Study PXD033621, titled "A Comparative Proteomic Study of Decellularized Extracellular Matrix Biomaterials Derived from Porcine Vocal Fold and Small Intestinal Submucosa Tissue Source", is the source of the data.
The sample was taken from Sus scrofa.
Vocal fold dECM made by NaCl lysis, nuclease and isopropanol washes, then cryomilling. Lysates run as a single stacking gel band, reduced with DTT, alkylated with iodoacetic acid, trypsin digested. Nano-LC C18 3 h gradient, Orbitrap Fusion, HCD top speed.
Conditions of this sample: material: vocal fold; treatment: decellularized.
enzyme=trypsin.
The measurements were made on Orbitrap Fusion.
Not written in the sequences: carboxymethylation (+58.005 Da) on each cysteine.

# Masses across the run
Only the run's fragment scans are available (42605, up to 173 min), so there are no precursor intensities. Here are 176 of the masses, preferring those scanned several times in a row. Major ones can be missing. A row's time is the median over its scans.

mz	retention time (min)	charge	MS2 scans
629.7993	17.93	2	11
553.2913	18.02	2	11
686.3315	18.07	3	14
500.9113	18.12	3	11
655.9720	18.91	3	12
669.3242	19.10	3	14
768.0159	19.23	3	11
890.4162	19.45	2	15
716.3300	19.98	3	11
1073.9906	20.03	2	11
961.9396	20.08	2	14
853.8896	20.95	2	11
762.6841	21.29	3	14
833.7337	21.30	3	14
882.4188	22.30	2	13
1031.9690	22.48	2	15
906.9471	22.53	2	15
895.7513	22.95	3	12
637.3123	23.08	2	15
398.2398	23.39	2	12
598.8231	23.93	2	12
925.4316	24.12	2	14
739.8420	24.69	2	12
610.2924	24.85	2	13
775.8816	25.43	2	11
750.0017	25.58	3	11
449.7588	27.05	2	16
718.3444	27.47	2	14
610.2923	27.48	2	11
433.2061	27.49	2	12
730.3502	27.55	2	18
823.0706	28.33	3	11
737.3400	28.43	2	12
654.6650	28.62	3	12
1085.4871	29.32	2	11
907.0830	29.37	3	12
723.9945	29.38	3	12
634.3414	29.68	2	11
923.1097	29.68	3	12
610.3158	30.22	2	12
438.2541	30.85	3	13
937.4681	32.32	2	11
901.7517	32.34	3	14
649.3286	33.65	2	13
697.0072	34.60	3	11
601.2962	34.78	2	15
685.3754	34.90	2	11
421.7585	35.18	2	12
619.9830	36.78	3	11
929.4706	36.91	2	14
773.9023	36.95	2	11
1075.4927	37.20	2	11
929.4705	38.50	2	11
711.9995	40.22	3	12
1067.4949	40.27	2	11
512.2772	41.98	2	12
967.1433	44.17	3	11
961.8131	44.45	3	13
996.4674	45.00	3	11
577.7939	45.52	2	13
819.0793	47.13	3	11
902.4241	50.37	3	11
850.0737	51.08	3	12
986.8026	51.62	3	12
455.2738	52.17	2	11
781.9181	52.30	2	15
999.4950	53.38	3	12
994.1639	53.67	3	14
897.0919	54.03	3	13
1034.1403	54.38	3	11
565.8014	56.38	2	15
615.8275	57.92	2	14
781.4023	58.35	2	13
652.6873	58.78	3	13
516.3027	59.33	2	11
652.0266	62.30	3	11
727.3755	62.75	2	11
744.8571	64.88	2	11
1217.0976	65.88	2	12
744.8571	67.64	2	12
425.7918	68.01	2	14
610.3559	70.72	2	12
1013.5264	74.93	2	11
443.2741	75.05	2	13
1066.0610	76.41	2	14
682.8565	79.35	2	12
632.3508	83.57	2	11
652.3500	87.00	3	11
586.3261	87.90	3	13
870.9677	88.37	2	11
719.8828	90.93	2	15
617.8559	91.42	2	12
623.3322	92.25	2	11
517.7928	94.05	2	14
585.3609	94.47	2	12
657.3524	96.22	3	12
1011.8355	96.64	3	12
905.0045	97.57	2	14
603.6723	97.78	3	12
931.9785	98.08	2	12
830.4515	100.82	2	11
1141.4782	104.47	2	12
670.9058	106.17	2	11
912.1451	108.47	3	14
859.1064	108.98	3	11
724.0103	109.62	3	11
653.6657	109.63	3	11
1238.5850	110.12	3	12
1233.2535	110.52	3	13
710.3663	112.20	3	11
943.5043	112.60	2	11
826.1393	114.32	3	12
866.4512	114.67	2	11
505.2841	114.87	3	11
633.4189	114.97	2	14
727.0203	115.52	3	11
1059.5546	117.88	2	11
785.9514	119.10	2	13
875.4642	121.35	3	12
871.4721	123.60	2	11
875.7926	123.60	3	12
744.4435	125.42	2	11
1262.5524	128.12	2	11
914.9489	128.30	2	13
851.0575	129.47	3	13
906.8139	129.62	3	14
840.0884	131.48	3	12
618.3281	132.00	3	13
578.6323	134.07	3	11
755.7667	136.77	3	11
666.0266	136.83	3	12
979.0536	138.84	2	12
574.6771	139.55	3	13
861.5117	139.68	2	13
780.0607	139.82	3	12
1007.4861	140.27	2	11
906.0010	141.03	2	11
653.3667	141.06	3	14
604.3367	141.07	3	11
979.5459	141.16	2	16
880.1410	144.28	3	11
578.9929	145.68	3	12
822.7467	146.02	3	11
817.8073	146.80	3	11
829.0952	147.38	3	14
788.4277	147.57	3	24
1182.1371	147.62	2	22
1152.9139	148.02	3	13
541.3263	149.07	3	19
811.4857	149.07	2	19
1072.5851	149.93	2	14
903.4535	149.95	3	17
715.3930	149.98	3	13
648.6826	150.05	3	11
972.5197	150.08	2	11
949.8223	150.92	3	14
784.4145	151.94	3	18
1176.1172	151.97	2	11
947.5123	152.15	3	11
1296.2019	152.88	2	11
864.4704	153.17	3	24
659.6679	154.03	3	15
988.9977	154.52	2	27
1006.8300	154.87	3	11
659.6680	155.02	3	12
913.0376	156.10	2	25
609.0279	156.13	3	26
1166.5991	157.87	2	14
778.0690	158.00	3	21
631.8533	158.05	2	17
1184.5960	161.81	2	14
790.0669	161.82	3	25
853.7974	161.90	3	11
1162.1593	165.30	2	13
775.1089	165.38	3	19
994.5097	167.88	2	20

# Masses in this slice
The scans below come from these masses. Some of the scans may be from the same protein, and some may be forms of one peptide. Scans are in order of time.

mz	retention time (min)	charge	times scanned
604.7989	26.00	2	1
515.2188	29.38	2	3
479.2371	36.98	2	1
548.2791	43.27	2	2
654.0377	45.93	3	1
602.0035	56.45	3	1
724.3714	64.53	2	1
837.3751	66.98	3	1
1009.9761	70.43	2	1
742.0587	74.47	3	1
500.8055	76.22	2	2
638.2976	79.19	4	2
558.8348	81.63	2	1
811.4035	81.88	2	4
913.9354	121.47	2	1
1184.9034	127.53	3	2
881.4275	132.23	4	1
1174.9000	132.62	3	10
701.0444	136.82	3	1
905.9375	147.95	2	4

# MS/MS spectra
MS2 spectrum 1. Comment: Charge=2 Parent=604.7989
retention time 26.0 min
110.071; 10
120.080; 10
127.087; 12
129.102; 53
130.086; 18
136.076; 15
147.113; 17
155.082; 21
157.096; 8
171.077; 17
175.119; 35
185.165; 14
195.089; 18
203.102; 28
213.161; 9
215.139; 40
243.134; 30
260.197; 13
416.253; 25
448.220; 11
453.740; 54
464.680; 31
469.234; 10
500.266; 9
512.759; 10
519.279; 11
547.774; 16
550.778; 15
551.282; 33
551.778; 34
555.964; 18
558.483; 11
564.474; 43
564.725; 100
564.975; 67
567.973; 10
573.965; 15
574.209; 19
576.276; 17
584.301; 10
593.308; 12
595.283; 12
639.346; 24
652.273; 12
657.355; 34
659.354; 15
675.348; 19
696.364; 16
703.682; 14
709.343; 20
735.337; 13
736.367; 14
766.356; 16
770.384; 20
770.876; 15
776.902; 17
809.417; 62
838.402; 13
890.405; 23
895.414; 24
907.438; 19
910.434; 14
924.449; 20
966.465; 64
Leading candidate: IEAGYVQTGDR [very strong]
Source protein: HBS1-like protein (HBS1L, A0A8D0QZL0)
Peak identities: y1+ 175.12, y4+ 448.22, y5+ 576.28, y6+ 675.35, y7+ 838.40, y8+ 895.41, y9+ 966.47, b2+ 243.13, a2+ 215.14, imm(Y) 136.08

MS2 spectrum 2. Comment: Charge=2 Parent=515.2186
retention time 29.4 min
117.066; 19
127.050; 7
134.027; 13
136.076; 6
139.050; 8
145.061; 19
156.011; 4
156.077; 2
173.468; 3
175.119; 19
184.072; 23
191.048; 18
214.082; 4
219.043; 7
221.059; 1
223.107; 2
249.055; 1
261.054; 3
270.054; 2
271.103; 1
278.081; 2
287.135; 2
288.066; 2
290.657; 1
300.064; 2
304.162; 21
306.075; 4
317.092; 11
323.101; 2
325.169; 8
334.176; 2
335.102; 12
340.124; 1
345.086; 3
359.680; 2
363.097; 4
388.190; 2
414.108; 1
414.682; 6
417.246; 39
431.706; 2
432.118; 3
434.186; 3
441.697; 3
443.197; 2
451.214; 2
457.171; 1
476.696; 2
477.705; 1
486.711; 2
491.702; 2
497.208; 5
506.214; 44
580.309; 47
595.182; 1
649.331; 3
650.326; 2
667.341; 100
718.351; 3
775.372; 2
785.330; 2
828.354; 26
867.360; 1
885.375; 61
Leading candidate: GSGCSYLER [very strong]
Source protein: Uncharacterized protein (A0A8D1RSX7)
Peak identities: y1+ 175.12, y2+ 304.16, y3+ 417.25, y4+ 580.31, y4++ 290.66, y5+ 667.34, y5++ 334.18, y6+ 828.35, y6++ 414.68, y7+ 885.38, y8++ 486.71, b2+ 145.06, b4+ 363.10, y2-NH3+ 287.14, y5-H2O+ 649.33, y5-H2O++ 325.17, y7-H2O+ 867.36, y7-H2O++ 434.19, y8-H2O++ 477.71, b2-H2O+ 127.05, b3-H2O+ 184.07, b4-H2O+ 345.09, b5-H2O+ 432.12, b6-H2O+ 595.18, a2+ 117.07, a4+ 335.10, precursor-H2O++ 506.21, internal GC-CO 191.05, internal GC 219.04, internal CS-CO 221.06, internal CS 249.06, internal SGC-H2O 288.07, internal SGC 306.08, imm(Y) 136.08

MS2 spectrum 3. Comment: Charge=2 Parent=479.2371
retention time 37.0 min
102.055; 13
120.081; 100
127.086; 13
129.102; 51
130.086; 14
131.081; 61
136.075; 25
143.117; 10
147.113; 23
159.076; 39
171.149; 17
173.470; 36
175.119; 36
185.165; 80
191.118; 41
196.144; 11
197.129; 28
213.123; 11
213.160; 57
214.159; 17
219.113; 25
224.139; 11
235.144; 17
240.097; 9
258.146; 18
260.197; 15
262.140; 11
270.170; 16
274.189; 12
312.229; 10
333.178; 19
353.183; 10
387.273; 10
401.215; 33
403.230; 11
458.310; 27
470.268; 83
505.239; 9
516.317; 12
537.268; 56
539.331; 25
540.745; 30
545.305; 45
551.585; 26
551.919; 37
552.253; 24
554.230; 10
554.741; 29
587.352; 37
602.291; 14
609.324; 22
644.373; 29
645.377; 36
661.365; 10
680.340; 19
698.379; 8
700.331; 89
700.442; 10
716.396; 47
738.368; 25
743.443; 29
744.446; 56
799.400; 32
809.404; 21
Leading candidate: SAVYGFADK [very strong]
Source protein: Saccharopine dehydrogenase-like oxidoreductase (SCCPDH, A0A4X1T7E3)
Peak identities: y1+ 147.11, y2+ 262.14, y3+ 333.18, y5+ 537.27, y6+ 700.33, y7+ 799.40, b2+ 159.08, b3+ 258.15, y1-H2O+ 129.10, y1-NH3+ 130.09, a2+ 131.08, imm(F) 120.08, imm(Y) 136.08

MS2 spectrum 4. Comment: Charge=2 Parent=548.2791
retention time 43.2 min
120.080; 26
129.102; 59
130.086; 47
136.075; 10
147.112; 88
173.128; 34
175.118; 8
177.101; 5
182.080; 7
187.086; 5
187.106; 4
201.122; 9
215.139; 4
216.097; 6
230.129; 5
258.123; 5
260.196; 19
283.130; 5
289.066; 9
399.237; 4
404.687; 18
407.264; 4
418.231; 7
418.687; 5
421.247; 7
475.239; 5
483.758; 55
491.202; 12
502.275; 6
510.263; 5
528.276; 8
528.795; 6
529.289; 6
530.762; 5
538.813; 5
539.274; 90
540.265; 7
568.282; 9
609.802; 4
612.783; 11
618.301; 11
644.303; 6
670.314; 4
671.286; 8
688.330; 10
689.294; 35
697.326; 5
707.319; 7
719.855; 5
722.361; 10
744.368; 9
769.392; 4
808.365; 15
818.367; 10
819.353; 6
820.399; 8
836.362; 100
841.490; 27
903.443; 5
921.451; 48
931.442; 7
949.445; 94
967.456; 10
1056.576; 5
Leading candidate: ELRECFLK [very strong]
Source protein: Uncharacterized protein (A0A8D1RSX7)
Peak identities: y1+ 147.11, y2+ 260.20, y3+ 407.26, y4+ 568.28, y5+ 697.33, y7++ 483.76, b3+ 399.24, b4+ 528.28, b5+ 689.29, b6+ 836.36, b6++ 418.69, b7+ 949.45, y1-H2O+ 129.10, y1-NH3+ 130.09, y7-NH3++ 475.24, b4-H2O+ 510.26, b5-H2O+ 671.29, b7-H2O+ 931.44, a2+ 215.14, a6+ 808.37, a7+ 921.45, precursor-H2O++ 539.27, imm(F) 120.08

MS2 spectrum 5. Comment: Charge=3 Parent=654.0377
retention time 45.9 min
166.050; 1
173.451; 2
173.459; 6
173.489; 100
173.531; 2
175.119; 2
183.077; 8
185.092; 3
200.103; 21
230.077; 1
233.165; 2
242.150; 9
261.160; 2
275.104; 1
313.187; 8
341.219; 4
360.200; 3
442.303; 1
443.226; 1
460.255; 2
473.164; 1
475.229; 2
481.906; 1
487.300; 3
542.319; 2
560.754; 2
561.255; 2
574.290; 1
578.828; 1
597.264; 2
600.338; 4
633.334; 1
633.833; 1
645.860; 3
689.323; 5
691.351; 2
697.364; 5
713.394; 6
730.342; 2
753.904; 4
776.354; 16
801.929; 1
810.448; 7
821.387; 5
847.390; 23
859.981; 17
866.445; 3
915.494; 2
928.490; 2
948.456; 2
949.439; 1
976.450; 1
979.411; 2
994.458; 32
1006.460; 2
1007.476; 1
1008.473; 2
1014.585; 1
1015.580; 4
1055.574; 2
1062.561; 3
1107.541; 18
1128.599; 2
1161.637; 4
Leading candidate: LQVLLGAHSLSQPEPSKR [very strong]
Source protein: Complement factor D (CFD, P51779)
Peak identities: y1+ 175.12, y4+ 487.30, y6+ 713.39, y8+ 928.49, y10+ 1128.60, y11++ 633.33, y13++ 697.36, y14++ 753.90, y15++ 810.45, y16++ 859.98, b2+ 242.15, b3+ 341.22, y15-NH3++ 801.93, y17-NH3++ 915.49, y11++ iso1 633.83

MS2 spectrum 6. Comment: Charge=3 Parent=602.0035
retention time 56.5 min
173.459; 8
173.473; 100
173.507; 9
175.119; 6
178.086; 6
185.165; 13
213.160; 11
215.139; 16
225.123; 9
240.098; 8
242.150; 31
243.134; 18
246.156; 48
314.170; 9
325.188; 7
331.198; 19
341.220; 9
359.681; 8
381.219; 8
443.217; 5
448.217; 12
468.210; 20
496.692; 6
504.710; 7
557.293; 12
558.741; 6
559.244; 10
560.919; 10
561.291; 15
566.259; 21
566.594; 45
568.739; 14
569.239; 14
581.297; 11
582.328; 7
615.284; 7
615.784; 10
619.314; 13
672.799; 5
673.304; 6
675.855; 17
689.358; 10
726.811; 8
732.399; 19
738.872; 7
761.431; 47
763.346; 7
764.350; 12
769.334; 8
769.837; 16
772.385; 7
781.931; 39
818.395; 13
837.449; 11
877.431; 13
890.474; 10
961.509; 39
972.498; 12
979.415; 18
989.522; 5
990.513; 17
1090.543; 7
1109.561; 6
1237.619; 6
Relative to scan 5, the neutral mass is about 156.10 Da lighter. The peaks in common include scan 5's b2+ and b3+. Moved by the same mass, divided by the ion's charge: that scan's y4+ to 331.20 (y3+ here), y6+ to 557.29 (y5+ here), y8+ to 772.39 (y7+ here), y10+ to 972.50 (y9+ here), y13++ to 619.31 (y12++ here).
Leading candidate: LQVLLGAHSLSQPEPSK [very strong]
Source protein: Complement factor D (CFD, P51779)
Peak identities: y3+ 331.20, y5+ 557.29, y7+ 772.39, y9+ 972.50, y10+ 1109.56, y12+ 1237.62, y12++ 619.31, y13++ 675.86, y14++ 732.40, y15++ 781.93, b2+ 242.15, b3+ 341.22, y3-NH3+ 314.17, y4-NH3+ 443.22, y16-NH3++ 837.45, b2-NH3+ 225.12

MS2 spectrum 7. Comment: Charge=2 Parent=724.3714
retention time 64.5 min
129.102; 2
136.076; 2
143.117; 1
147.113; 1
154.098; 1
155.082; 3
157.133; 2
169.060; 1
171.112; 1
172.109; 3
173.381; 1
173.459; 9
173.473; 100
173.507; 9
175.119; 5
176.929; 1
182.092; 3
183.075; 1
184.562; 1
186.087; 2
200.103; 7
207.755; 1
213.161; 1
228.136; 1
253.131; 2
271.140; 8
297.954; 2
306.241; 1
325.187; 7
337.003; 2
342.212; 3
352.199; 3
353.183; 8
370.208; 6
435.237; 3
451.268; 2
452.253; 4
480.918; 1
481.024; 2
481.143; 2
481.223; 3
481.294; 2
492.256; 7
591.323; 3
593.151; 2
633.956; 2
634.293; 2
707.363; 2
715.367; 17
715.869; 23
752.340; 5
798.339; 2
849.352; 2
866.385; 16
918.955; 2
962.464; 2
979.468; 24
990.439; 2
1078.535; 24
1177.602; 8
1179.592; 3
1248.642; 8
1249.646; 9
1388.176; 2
Leading candidate: QAAVVLNCVGPYR [very strong]
Source protein: Saccharopine dehydrogenase-like oxidoreductase (SCCPDH, A0A4X1T7E3)
Peak identities: y1+ 175.12, y3+ 435.24, y4+ 492.26, y5+ 591.32, y6+ 752.34, y7+ 866.39, y8+ 979.47, y9+ 1078.54, y10+ 1177.60, y11+ 1248.64, b2+ 200.10, b3+ 271.14, b4+ 370.21, y7-NH3+ 849.35, b2-H2O+ 182.09, b2-NH3+ 183.08, b3-H2O+ 253.13, b4-H2O+ 352.20, b4-NH3+ 353.18, b5-H2O+ 451.27, b5-NH3+ 452.25, a2+ 172.11, a4+ 342.21, precursor-H2O++ 715.37, internal AV-CO 143.12, internal GP 155.08, internal AV 171.11, internal VL 213.16, internal LN 228.14, imm(Y) 136.08, precursor-H2O++ iso1 715.87, y11+ iso1 1249.65

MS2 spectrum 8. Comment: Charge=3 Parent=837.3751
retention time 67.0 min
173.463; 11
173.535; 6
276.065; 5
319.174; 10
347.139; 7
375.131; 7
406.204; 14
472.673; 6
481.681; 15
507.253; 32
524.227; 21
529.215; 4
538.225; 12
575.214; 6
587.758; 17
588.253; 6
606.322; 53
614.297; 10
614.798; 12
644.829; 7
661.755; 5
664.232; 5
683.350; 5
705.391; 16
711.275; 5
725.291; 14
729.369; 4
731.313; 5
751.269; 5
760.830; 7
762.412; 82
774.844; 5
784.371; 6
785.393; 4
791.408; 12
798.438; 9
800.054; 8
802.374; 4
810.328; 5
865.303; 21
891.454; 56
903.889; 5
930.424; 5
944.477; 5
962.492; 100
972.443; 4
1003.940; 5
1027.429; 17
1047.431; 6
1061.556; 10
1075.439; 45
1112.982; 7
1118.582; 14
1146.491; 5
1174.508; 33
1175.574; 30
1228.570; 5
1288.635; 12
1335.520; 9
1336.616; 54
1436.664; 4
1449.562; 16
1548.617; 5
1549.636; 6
Leading candidate: DSCKGDSGGPLVCGGVAEGVVTSGSR [very strong]
Source protein: Complement factor D (CFD, P51779)
Peak identities: y3+ 319.17, y4+ 406.20, y5+ 507.25, y6+ 606.32, y7+ 705.39, y8+ 762.41, y9+ 891.45, y10+ 962.49, y11+ 1061.56, y12+ 1118.58, y14+ 1336.62, b6+ 664.23, b9+ 865.30, b10++ 481.68, b11+ 1075.44, b11++ 538.23, b12+ 1174.51, b12++ 587.76, b13+ 1335.52, b15+ 1449.56, b15++ 725.29, b16+ 1548.62, y10-H2O+ 944.48, b10-H2O++ 472.67, b11-H2O++ 529.22, internal CGG 276.07, internal CKG 347.14, internal VCGG 375.13

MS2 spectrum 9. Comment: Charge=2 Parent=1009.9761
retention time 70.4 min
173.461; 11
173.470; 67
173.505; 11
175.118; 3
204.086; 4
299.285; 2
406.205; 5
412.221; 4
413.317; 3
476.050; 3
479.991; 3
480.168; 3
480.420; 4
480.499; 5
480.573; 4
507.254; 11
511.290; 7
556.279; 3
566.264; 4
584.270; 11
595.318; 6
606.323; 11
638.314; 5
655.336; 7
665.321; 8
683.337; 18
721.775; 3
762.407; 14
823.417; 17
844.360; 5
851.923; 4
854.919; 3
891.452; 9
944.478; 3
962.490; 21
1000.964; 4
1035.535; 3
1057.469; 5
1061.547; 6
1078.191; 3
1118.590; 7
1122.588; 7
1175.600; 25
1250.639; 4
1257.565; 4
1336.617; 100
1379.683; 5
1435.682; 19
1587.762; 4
Compared with scan 8, the neutral mass is about 491.17 Da lighter. Recurring here: that scan's y5+, y6+, y8+, y9+, y10+, y11+, y12+ and y14+. Moved by the same mass: scan 8's b11+ to 584.27 (b7+ here), b12+ to 683.34 (b8+ here), b13+ to 844.36 (b9+ here), b16+ to 1057.47 (b12+ here).
Leading candidate: GDSGGPLVCGGVAEGVVTSGSR [very strong]
Source protein: Complement factor D (CFD, P51779)
Peak identities: y1+ 175.12, y4+ 406.21, y5+ 507.25, y6+ 606.32, y8+ 762.41, y9+ 891.45, y10+ 962.49, y11+ 1061.55, y12+ 1118.59, y13+ 1175.60, y14+ 1336.62, y15+ 1435.68, y17++ 823.42, y18++ 851.92, b7+ 584.27, b8+ 683.34, b9+ 844.36, b12+ 1057.47, b14+ 1257.57, y10-H2O+ 944.48, b7-H2O+ 566.26, b8-H2O+ 665.32, precursor-H2O++ 1000.96

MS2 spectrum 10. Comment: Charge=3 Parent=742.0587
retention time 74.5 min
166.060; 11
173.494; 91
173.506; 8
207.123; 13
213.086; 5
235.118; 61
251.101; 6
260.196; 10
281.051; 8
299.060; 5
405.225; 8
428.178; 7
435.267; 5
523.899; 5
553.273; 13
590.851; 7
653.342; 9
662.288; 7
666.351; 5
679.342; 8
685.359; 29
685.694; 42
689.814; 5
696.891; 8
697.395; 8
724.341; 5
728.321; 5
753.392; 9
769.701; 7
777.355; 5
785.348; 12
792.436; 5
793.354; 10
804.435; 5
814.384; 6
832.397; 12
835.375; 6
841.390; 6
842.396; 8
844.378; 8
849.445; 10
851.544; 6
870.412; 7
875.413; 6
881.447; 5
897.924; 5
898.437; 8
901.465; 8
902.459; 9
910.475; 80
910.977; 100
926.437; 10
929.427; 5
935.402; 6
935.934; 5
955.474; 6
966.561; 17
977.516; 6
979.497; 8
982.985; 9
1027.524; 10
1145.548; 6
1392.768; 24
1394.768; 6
Leading candidate: AVPHPDSQPDTIDHDLLLLK [strong]
Source protein: Complement factor D (CFD, P51779)
Peak identities: y2+ 260.20, y7+ 851.54, y8+ 966.56, y10++ 590.85, y12+ 1392.77, y12++ 696.89, y14++ 804.44, y16++ 910.48, y18++ 1027.52, y18+++ 685.36, b4+ 405.23, b8+ 832.40, b17++ 926.44, b18++ 982.99, y16-H2O++ 901.47, b8-H2O+ 814.38, internal PDSQ 428.18, internal PHPDSQ 662.29, y18+++ iso1 685.69, y12++ iso1 697.40, y16++ iso1 910.98

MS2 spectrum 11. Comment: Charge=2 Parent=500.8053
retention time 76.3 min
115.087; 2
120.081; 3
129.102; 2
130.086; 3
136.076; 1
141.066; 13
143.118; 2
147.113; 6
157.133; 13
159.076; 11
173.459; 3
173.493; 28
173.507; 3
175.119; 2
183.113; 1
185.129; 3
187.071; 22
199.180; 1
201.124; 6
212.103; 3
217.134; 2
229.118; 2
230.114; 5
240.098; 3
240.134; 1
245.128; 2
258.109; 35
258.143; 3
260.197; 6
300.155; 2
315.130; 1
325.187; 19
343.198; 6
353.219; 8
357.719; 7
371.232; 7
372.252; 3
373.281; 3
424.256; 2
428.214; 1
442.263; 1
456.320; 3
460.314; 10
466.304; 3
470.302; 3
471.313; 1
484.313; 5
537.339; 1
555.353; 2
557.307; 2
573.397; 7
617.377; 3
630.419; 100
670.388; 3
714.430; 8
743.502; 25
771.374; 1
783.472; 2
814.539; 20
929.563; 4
Leading candidate: ADAIGLSLIK [very strong]
Source protein: Glycerol-3-phosphate dehydrogenase [NAD(+)] (D2XN65)
Peak identities: y1+ 147.11, y2+ 260.20, y3+ 373.28, y4+ 460.31, y5+ 573.40, y6+ 630.42, y7+ 743.50, y7++ 372.25, y8+ 814.54, y9+ 929.56, b2+ 187.07, b3+ 258.11, b5+ 428.21, y1-H2O+ 129.10, y1-NH3+ 130.09, b3-H2O+ 240.10, a2+ 159.08, a3+ 230.11, internal AI-CO 157.13, internal LS-H2O 183.11, internal AI 185.13, internal LS 201.12, internal GLS-H2O 240.13, internal GLS 258.14, internal DAI 300.16, internal IGLS 371.23

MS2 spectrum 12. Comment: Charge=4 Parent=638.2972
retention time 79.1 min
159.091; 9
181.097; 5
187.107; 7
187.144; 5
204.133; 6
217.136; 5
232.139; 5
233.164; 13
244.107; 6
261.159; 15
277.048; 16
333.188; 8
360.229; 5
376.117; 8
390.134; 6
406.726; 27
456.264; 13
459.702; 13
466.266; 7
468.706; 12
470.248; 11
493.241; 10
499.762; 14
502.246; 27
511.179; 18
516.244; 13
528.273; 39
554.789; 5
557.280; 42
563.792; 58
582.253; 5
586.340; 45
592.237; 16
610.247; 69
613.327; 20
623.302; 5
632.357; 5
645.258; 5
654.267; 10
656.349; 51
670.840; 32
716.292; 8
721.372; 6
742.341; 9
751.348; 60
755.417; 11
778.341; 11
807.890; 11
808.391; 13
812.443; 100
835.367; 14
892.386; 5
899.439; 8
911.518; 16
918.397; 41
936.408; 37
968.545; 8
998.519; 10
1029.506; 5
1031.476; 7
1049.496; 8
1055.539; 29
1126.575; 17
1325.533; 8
Leading candidate: EDHEVPAGTLCDVAGWGVVSHTGR [very strong]
Source protein: Complement factor D (CFD, P51779)
Peak identities: y2+ 232.14, y3+ 333.19, y4+ 470.25, y5+ 557.28, y6+ 656.35, y7+ 755.42, y8+ 812.44, y8++ 406.73, y9+ 998.52, y9++ 499.76, y10+ 1055.54, y10++ 528.27, y11+ 1126.58, y11++ 563.79, y12++ 613.33, y13++ 670.84, y14++ 751.35, y15++ 807.89, b4+ 511.18, b5+ 610.25, b7+ 778.34, b8+ 835.37, b9+ 936.41, b9++ 468.71, b10+ 1049.50, b12+ 1325.53, y11-H2O++ 554.79, y14-H2O++ 742.34, b5-H2O+ 592.24, b9-H2O+ 918.40, b9-H2O++ 459.70, b10-H2O+ 1031.48, b10-H2O++ 516.24, b12-H2O++ 654.27, a5+ 582.25, internal VS 187.11, internal GW 244.11, internal CD 277.05, internal CDV 376.12, internal LCD 390.13, imm(W) 159.09, y15++ iso1 808.39

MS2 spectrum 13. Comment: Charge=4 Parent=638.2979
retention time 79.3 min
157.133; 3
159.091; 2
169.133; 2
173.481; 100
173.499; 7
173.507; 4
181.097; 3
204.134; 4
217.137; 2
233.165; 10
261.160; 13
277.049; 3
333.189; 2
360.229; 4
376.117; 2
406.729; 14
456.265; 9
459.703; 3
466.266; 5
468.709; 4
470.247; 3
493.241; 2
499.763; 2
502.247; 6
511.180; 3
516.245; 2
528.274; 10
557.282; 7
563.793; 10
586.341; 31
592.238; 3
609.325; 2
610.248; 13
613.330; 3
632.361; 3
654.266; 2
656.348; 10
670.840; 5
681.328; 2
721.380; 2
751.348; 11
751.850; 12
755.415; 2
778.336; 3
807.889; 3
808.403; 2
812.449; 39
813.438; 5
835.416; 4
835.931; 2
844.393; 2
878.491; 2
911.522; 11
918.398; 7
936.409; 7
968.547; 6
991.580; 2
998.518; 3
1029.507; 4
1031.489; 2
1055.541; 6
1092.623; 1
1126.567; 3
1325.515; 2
Same precursor as scan 12 and at about the same time. Recurring here: scan 12's y9++, y10+, y10++, y11++, y12++, y13++, y14++ and y15++.
Leading candidate: EDHEVPAGTLCDVAGWGVVSHTGR [very strong]
Source protein: Complement factor D (CFD, P51779)
Peak identities: y3+ 333.19, y4+ 470.25, y5+ 557.28, y6+ 656.35, y7+ 755.42, y9+ 998.52, y9++ 499.76, y10+ 1055.54, y10++ 528.27, y11++ 563.79, y12++ 613.33, y13++ 670.84, y14++ 751.35, y15++ 807.89, b4+ 511.18, b5+ 610.25, b7+ 778.34, b9+ 936.41, b9++ 468.71, b5-H2O+ 592.24, b9-H2O+ 918.40, b9-H2O++ 459.70, b10-H2O+ 1031.49, b10-H2O++ 516.25, b12-H2O++ 654.27, internal CD 277.05, internal CDV 376.12, imm(W) 159.09, y14++ iso1 751.85

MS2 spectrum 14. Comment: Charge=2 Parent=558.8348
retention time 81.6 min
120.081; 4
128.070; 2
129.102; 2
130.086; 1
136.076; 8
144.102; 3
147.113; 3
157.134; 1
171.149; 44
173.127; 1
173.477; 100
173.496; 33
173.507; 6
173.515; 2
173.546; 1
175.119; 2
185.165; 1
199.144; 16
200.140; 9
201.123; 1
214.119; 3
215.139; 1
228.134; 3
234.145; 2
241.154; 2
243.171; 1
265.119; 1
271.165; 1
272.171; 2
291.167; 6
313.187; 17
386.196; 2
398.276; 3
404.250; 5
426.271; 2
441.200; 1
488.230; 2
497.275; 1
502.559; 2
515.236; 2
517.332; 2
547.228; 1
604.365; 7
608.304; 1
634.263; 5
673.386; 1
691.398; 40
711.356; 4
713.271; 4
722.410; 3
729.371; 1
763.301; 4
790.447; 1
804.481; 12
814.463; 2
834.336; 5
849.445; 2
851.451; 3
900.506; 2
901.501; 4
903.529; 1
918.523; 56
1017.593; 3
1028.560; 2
Leading candidate: VVNISSLLGSK [very strong]
Source protein: Carbonyl reductase (NADPH) (CBR3, F1SGX4)
Peak identities: y1+ 147.11, y2+ 234.15, y3+ 291.17, y4+ 404.25, y5+ 517.33, y6+ 604.37, y7+ 691.40, y8+ 804.48, y9+ 918.52, y10+ 1017.59, b2+ 199.14, b3+ 313.19, b4+ 426.27, y1-H2O+ 129.10, y1-NH3+ 130.09, y7-H2O+ 673.39, y9-H2O+ 900.51, y9-NH3+ 901.50, a2+ 171.15, a4+ 398.28, internal IS-CO 173.13, internal NI-CO 200.14, internal IS 201.12, internal VN 214.12, internal NI 228.13

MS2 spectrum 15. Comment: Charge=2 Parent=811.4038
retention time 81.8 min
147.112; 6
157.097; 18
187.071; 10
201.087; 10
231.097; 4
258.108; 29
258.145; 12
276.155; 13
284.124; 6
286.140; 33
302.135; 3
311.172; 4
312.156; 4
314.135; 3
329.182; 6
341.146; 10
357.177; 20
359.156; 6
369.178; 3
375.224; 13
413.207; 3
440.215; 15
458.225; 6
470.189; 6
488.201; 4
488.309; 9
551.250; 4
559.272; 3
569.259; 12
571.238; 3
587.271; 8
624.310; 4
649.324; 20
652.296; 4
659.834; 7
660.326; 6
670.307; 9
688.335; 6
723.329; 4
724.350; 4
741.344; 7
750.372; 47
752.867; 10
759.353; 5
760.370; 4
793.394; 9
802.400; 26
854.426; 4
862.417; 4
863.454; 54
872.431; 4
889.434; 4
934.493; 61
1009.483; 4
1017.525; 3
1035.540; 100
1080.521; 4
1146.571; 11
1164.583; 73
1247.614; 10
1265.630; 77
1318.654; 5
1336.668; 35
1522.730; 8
Leading candidate: VGEATETALTCLVEK [very strong]
Source protein: Sarcoplasmic/endoplasmic reticulum calcium ATPase 2 (ATP2A2, P11607) (or a close relative)
Peak identities: y1+ 147.11, y2+ 276.16, y3+ 375.22, y4+ 488.31, y5+ 649.32, y6+ 750.37, y7+ 863.45, y8+ 934.49, y9+ 1035.54, y10+ 1164.58, y11+ 1265.63, y12+ 1336.67, y14+ 1522.73, b2+ 157.10, b3+ 286.14, b4+ 357.18, b5+ 458.23, b6+ 587.27, b8+ 759.35, b9+ 872.43, y9-H2O+ 1017.53, y10-H2O+ 1146.57, y11-H2O+ 1247.61, y11-H2O++ 624.31, y12-H2O+ 1318.65, y12-H2O++ 659.83, y12-NH3++ 660.33, y13-H2O++ 724.35, y14-H2O++ 752.87, b5-H2O+ 440.22, b6-H2O+ 569.26, b7-H2O+ 670.31, b8-H2O+ 741.34, b9-H2O+ 854.43, a3+ 258.15, a4+ 329.18, a6+ 559.27, precursor-H2O++ 802.40, internal GE 187.07, internal EA 201.09, internal TE 231.10, internal GEA 258.11, internal EAT-H2O 284.12, internal EAT 302.14, internal GEAT 359.16

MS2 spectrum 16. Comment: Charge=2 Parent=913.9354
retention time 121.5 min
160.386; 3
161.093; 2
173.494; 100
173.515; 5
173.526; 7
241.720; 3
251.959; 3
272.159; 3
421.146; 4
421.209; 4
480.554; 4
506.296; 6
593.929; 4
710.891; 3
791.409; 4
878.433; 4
Leading candidate: LASYVAWIDGVM[+15.9949]ADSAAA [weak]
Source protein: Complement factor D (CFD, P51779), if the peptide is right
Peak identities: y2+ 161.09, b3+ 272.16, b7+ 791.41

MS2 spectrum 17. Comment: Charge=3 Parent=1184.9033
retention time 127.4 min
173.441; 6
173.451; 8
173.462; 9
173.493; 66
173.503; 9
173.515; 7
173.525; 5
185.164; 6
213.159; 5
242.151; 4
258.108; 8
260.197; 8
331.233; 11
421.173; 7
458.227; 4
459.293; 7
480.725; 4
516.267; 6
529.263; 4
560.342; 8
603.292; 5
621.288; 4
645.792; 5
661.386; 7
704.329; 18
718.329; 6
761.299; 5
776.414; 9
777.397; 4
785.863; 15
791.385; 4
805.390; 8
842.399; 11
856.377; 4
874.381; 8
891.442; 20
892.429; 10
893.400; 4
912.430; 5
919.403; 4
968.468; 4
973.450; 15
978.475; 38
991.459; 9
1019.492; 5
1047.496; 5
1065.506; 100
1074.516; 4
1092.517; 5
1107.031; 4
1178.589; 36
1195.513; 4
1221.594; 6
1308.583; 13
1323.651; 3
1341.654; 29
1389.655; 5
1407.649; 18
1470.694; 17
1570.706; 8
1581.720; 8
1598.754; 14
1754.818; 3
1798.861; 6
Leading candidate: VISDTSDSSVTTDVYLASLQEYISSDDTTQAIK [very strong]
Source protein: Uncharacterized protein (A0A8D1RSX7)
Peak identities: y2+ 260.20, y3+ 331.23, y4+ 459.29, y5+ 560.34, y6+ 661.39, y7+ 776.41, y8+ 891.44, y9+ 978.48, y10+ 1065.51, y11+ 1178.59, y12+ 1341.65, y13+ 1470.69, y14+ 1598.75, y16+ 1798.86, b2+ 213.16, b5+ 516.27, b6+ 603.29, b7+ 718.33, b10+ 991.46, b13+ 1308.58, b14+ 1407.65, b15+ 1570.71, b17+ 1754.82, y10-H2O+ 1047.50, y12-H2O+ 1323.65, y14-NH3+ 1581.72, b9-H2O+ 874.38, b10-H2O+ 973.45, a2+ 185.16, internal LQ 242.15, internal QE 258.11, internal QEY 421.17, internal SLQE 458.23

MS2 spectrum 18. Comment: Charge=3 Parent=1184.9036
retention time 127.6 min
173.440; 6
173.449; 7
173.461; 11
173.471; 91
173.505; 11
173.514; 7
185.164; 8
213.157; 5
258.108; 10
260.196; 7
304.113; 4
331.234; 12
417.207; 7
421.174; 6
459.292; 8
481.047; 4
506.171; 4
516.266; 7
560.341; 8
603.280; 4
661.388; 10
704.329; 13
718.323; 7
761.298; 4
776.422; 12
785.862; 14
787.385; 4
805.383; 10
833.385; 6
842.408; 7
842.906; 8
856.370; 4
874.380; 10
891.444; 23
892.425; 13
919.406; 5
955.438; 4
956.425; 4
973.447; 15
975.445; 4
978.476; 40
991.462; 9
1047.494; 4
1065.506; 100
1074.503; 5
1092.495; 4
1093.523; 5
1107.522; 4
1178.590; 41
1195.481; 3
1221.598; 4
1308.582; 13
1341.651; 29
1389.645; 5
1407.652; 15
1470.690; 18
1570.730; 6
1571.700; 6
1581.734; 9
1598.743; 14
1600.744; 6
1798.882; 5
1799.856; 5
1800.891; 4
The same precursor as scan 17 and at about the same time. Shared peaks include scan 17's y8+, y9+, y10+, y11+, y12+, y13+, y14+ and y16+.
Leading candidate: VISDTSDSSVTTDVYLASLQEYISSDDTTQAIK [very strong]
Source protein: Uncharacterized protein (A0A8D1RSX7)
Peak identities: y2+ 260.20, y3+ 331.23, y4+ 459.29, y5+ 560.34, y6+ 661.39, y7+ 776.42, y8+ 891.44, y9+ 978.48, y10+ 1065.51, y11+ 1178.59, y12+ 1341.65, y13+ 1470.69, y14+ 1598.74, y16+ 1798.88, b2+ 213.16, b5+ 516.27, b7+ 718.32, b10+ 991.46, b11+ 1092.50, b13+ 1308.58, b14+ 1407.65, b15+ 1570.73, y10-H2O+ 1047.49, y14-NH3+ 1581.73, b9-H2O+ 874.38, b10-H2O+ 973.45, b11-H2O+ 1074.50, b14-H2O+ 1389.65, a2+ 185.16, internal QE 258.11, internal SDT 304.11, internal QEY 421.17

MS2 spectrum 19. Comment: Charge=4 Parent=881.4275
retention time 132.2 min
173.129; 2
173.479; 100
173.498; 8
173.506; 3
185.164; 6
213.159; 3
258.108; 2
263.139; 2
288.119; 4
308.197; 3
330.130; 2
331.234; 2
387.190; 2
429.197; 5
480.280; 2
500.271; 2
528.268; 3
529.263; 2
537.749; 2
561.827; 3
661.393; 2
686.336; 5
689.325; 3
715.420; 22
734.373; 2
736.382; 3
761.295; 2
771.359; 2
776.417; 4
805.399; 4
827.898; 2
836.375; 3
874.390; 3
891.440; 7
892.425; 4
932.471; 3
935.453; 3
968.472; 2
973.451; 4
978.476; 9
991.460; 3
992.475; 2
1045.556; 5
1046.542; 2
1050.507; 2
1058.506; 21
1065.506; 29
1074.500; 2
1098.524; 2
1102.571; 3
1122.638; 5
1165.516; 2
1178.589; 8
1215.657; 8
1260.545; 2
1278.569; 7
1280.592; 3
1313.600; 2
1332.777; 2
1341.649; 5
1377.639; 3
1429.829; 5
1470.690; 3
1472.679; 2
Leading candidate: VISDTSDSSVTADVYLASLQEYISSDDTTQAIK [strong]
Source protein: a variant or close relative of Uncharacterized protein (A0A8D1RSX7)
Peak identities: y3+ 331.23, y6+ 661.39, y7+ 776.42, y8+ 891.44, y9+ 978.48, y10+ 1065.51, y11+ 1178.59, y12+ 1341.65, y13+ 1470.69, y17++ 935.45, b2+ 213.16, b10+ 991.46, b13+ 1278.57, b14+ 1377.64, b10-H2O+ 973.45, b11-H2O+ 1074.50, b13-H2O+ 1260.55, a2+ 185.16, internal TAD 288.12, internal VTAD 387.19
Probably mixed in: AEEVVPPAVYQFSQYVCEQTGLK, 3+, precursor 881.76. Ions: b3+ 330.13, b4+ 429.20, b5+ 528.27, y11+ 1313.60

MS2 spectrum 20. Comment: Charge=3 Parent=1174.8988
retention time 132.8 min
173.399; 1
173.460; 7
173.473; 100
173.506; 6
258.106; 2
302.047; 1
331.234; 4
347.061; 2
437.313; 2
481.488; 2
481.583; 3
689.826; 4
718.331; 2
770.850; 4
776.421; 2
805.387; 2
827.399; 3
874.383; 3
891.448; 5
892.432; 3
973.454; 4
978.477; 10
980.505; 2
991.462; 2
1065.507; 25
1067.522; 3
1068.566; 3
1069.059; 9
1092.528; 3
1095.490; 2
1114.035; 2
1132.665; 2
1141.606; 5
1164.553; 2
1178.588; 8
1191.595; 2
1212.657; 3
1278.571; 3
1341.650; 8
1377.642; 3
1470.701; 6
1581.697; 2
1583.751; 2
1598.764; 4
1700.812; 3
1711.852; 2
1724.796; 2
The same neutral mass as scan 19, at another charge. Recurring here: that scan's y3+, y7+, y8+, y9+, y10+, y11+, y12+ and y13+.
Leading candidate: VISDTSDSSVTADVYLASLQEYISSDDTTQAIK [strong]
Source protein: a variant or close relative of Uncharacterized protein (A0A8D1RSX7)
Peak identities: y3+ 331.23, y7+ 776.42, y8+ 891.45, y9+ 978.48, y10+ 1065.51, y11+ 1178.59, y12+ 1341.65, y13+ 1470.70, y14+ 1598.76, y15+ 1711.85, b7+ 718.33, b10+ 991.46, b13+ 1278.57, b14+ 1377.64, b17+ 1724.80, b9-H2O+ 874.38, b10-H2O+ 973.45

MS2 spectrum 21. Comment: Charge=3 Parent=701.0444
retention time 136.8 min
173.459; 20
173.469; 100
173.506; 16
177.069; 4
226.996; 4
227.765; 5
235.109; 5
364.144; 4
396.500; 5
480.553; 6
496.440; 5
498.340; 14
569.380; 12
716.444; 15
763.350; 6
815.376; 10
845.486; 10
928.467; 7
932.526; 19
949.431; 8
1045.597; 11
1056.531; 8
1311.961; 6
Leading candidate: DKVEDDILQLSEFAPLLR [strong]
Source protein: E3 ubiquitin-protein ligase RNF31 (A0A8D2CCT5)
Peak identities: y4+ 498.34, y5+ 569.38, y6+ 716.44, y7+ 845.49, y8+ 932.53, y9+ 1045.60, b7+ 815.38, b8+ 928.47, b9+ 1056.53

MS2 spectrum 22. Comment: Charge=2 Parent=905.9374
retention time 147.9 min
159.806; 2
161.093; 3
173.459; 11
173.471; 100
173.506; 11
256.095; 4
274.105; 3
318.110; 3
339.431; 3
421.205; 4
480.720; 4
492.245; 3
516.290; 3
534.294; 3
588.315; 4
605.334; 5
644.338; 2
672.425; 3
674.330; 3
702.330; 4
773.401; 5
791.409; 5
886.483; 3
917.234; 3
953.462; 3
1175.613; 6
Leading candidate: LASYVAWIDGVMADSAAA [strong]
Source protein: Complement factor D (CFD, P51779)
Peak identities: y2+ 161.09, b5+ 534.29, b6+ 605.33, b7+ 791.41, b11+ 1175.61, b5-H2O+ 516.29, b7-H2O+ 773.40, b8-H2O+ 886.48

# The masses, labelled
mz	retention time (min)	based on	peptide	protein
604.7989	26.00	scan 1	IEAGYVQTGDR	HBS1L
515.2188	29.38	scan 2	GSGCSYLER	Uncharacterized protein (A0A8D1RSX7)
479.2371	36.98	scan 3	SAVYGFADK	SCCPDH
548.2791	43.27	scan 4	ELRECFLK	Uncharacterized protein (A0A8D1RSX7)
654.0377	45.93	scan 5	LQVLLGAHSLSQPEPSKR	CFD
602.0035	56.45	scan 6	LQVLLGAHSLSQPEPSK	CFD
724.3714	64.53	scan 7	QAAVVLNCVGPYR	SCCPDH
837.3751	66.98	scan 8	DSCKGDSGGPLVCGGVAEGVVTSGSR	CFD
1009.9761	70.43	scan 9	GDSGGPLVCGGVAEGVVTSGSR	CFD
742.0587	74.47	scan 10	AVPHPDSQPDTIDHDLLLLK	CFD
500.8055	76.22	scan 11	ADAIGLSLIK	Glycerol-3-phosphate dehydrogenase [NAD(+)] (D2XN65)
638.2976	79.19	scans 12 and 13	EDHEVPAGTLCDVAGWGVVSHTGR	CFD
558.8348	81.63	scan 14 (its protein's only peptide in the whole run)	VVNISSLLGSK	CBR3 (rests on one peptide)
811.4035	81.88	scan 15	VGEATETALTCLVEK	ATP2A2 (or a close relative)
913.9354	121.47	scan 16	LASYVAWIDGVM[+15.9949]ADSAAA (uncertain)	CFD, if the peptide is right
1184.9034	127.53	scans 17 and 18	VISDTSDSSVTTDVYLASLQEYISSDDTTQAIK	Uncharacterized protein (A0A8D1RSX7)
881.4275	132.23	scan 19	VISDTSDSSVTADVYLASLQEYISSDDTTQAIK	a variant or close relative of Uncharacterized protein (A0A8D1RSX7)
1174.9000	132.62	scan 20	VISDTSDSSVTADVYLASLQEYISSDDTTQAIK	a variant or close relative of Uncharacterized protein (A0A8D1RSX7)
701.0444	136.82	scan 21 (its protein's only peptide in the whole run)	DKVEDDILQLSEFAPLLR	E3 ubiquitin-protein ligase RNF31 (A0A8D2CCT5) (rests on one peptide)
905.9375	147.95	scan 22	LASYVAWIDGVMADSAAA	CFD

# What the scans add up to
- Scans 2, 4, 17, 18, 19 and 20: 4 peptides of Uncharacterized protein (A0A8D1RSX7) or of its close relatives.
- Scans 3 and 7: 2 peptides of Saccharopine dehydrogenase-like oxidoreductase (SCCPDH, A0A4X1T7E3). These scans cover residues 91-103 and 199-207 of its 429 residues.
- Scans 5, 6, 8, 9, 10, 12, 13 and 22: 7 peptides of Complement factor D (CFD, P51779). These scans cover residues 77-94, 101-120, 139-162, 203-228 and 242-259 of its 259 residues. Scan 16 may belong here too.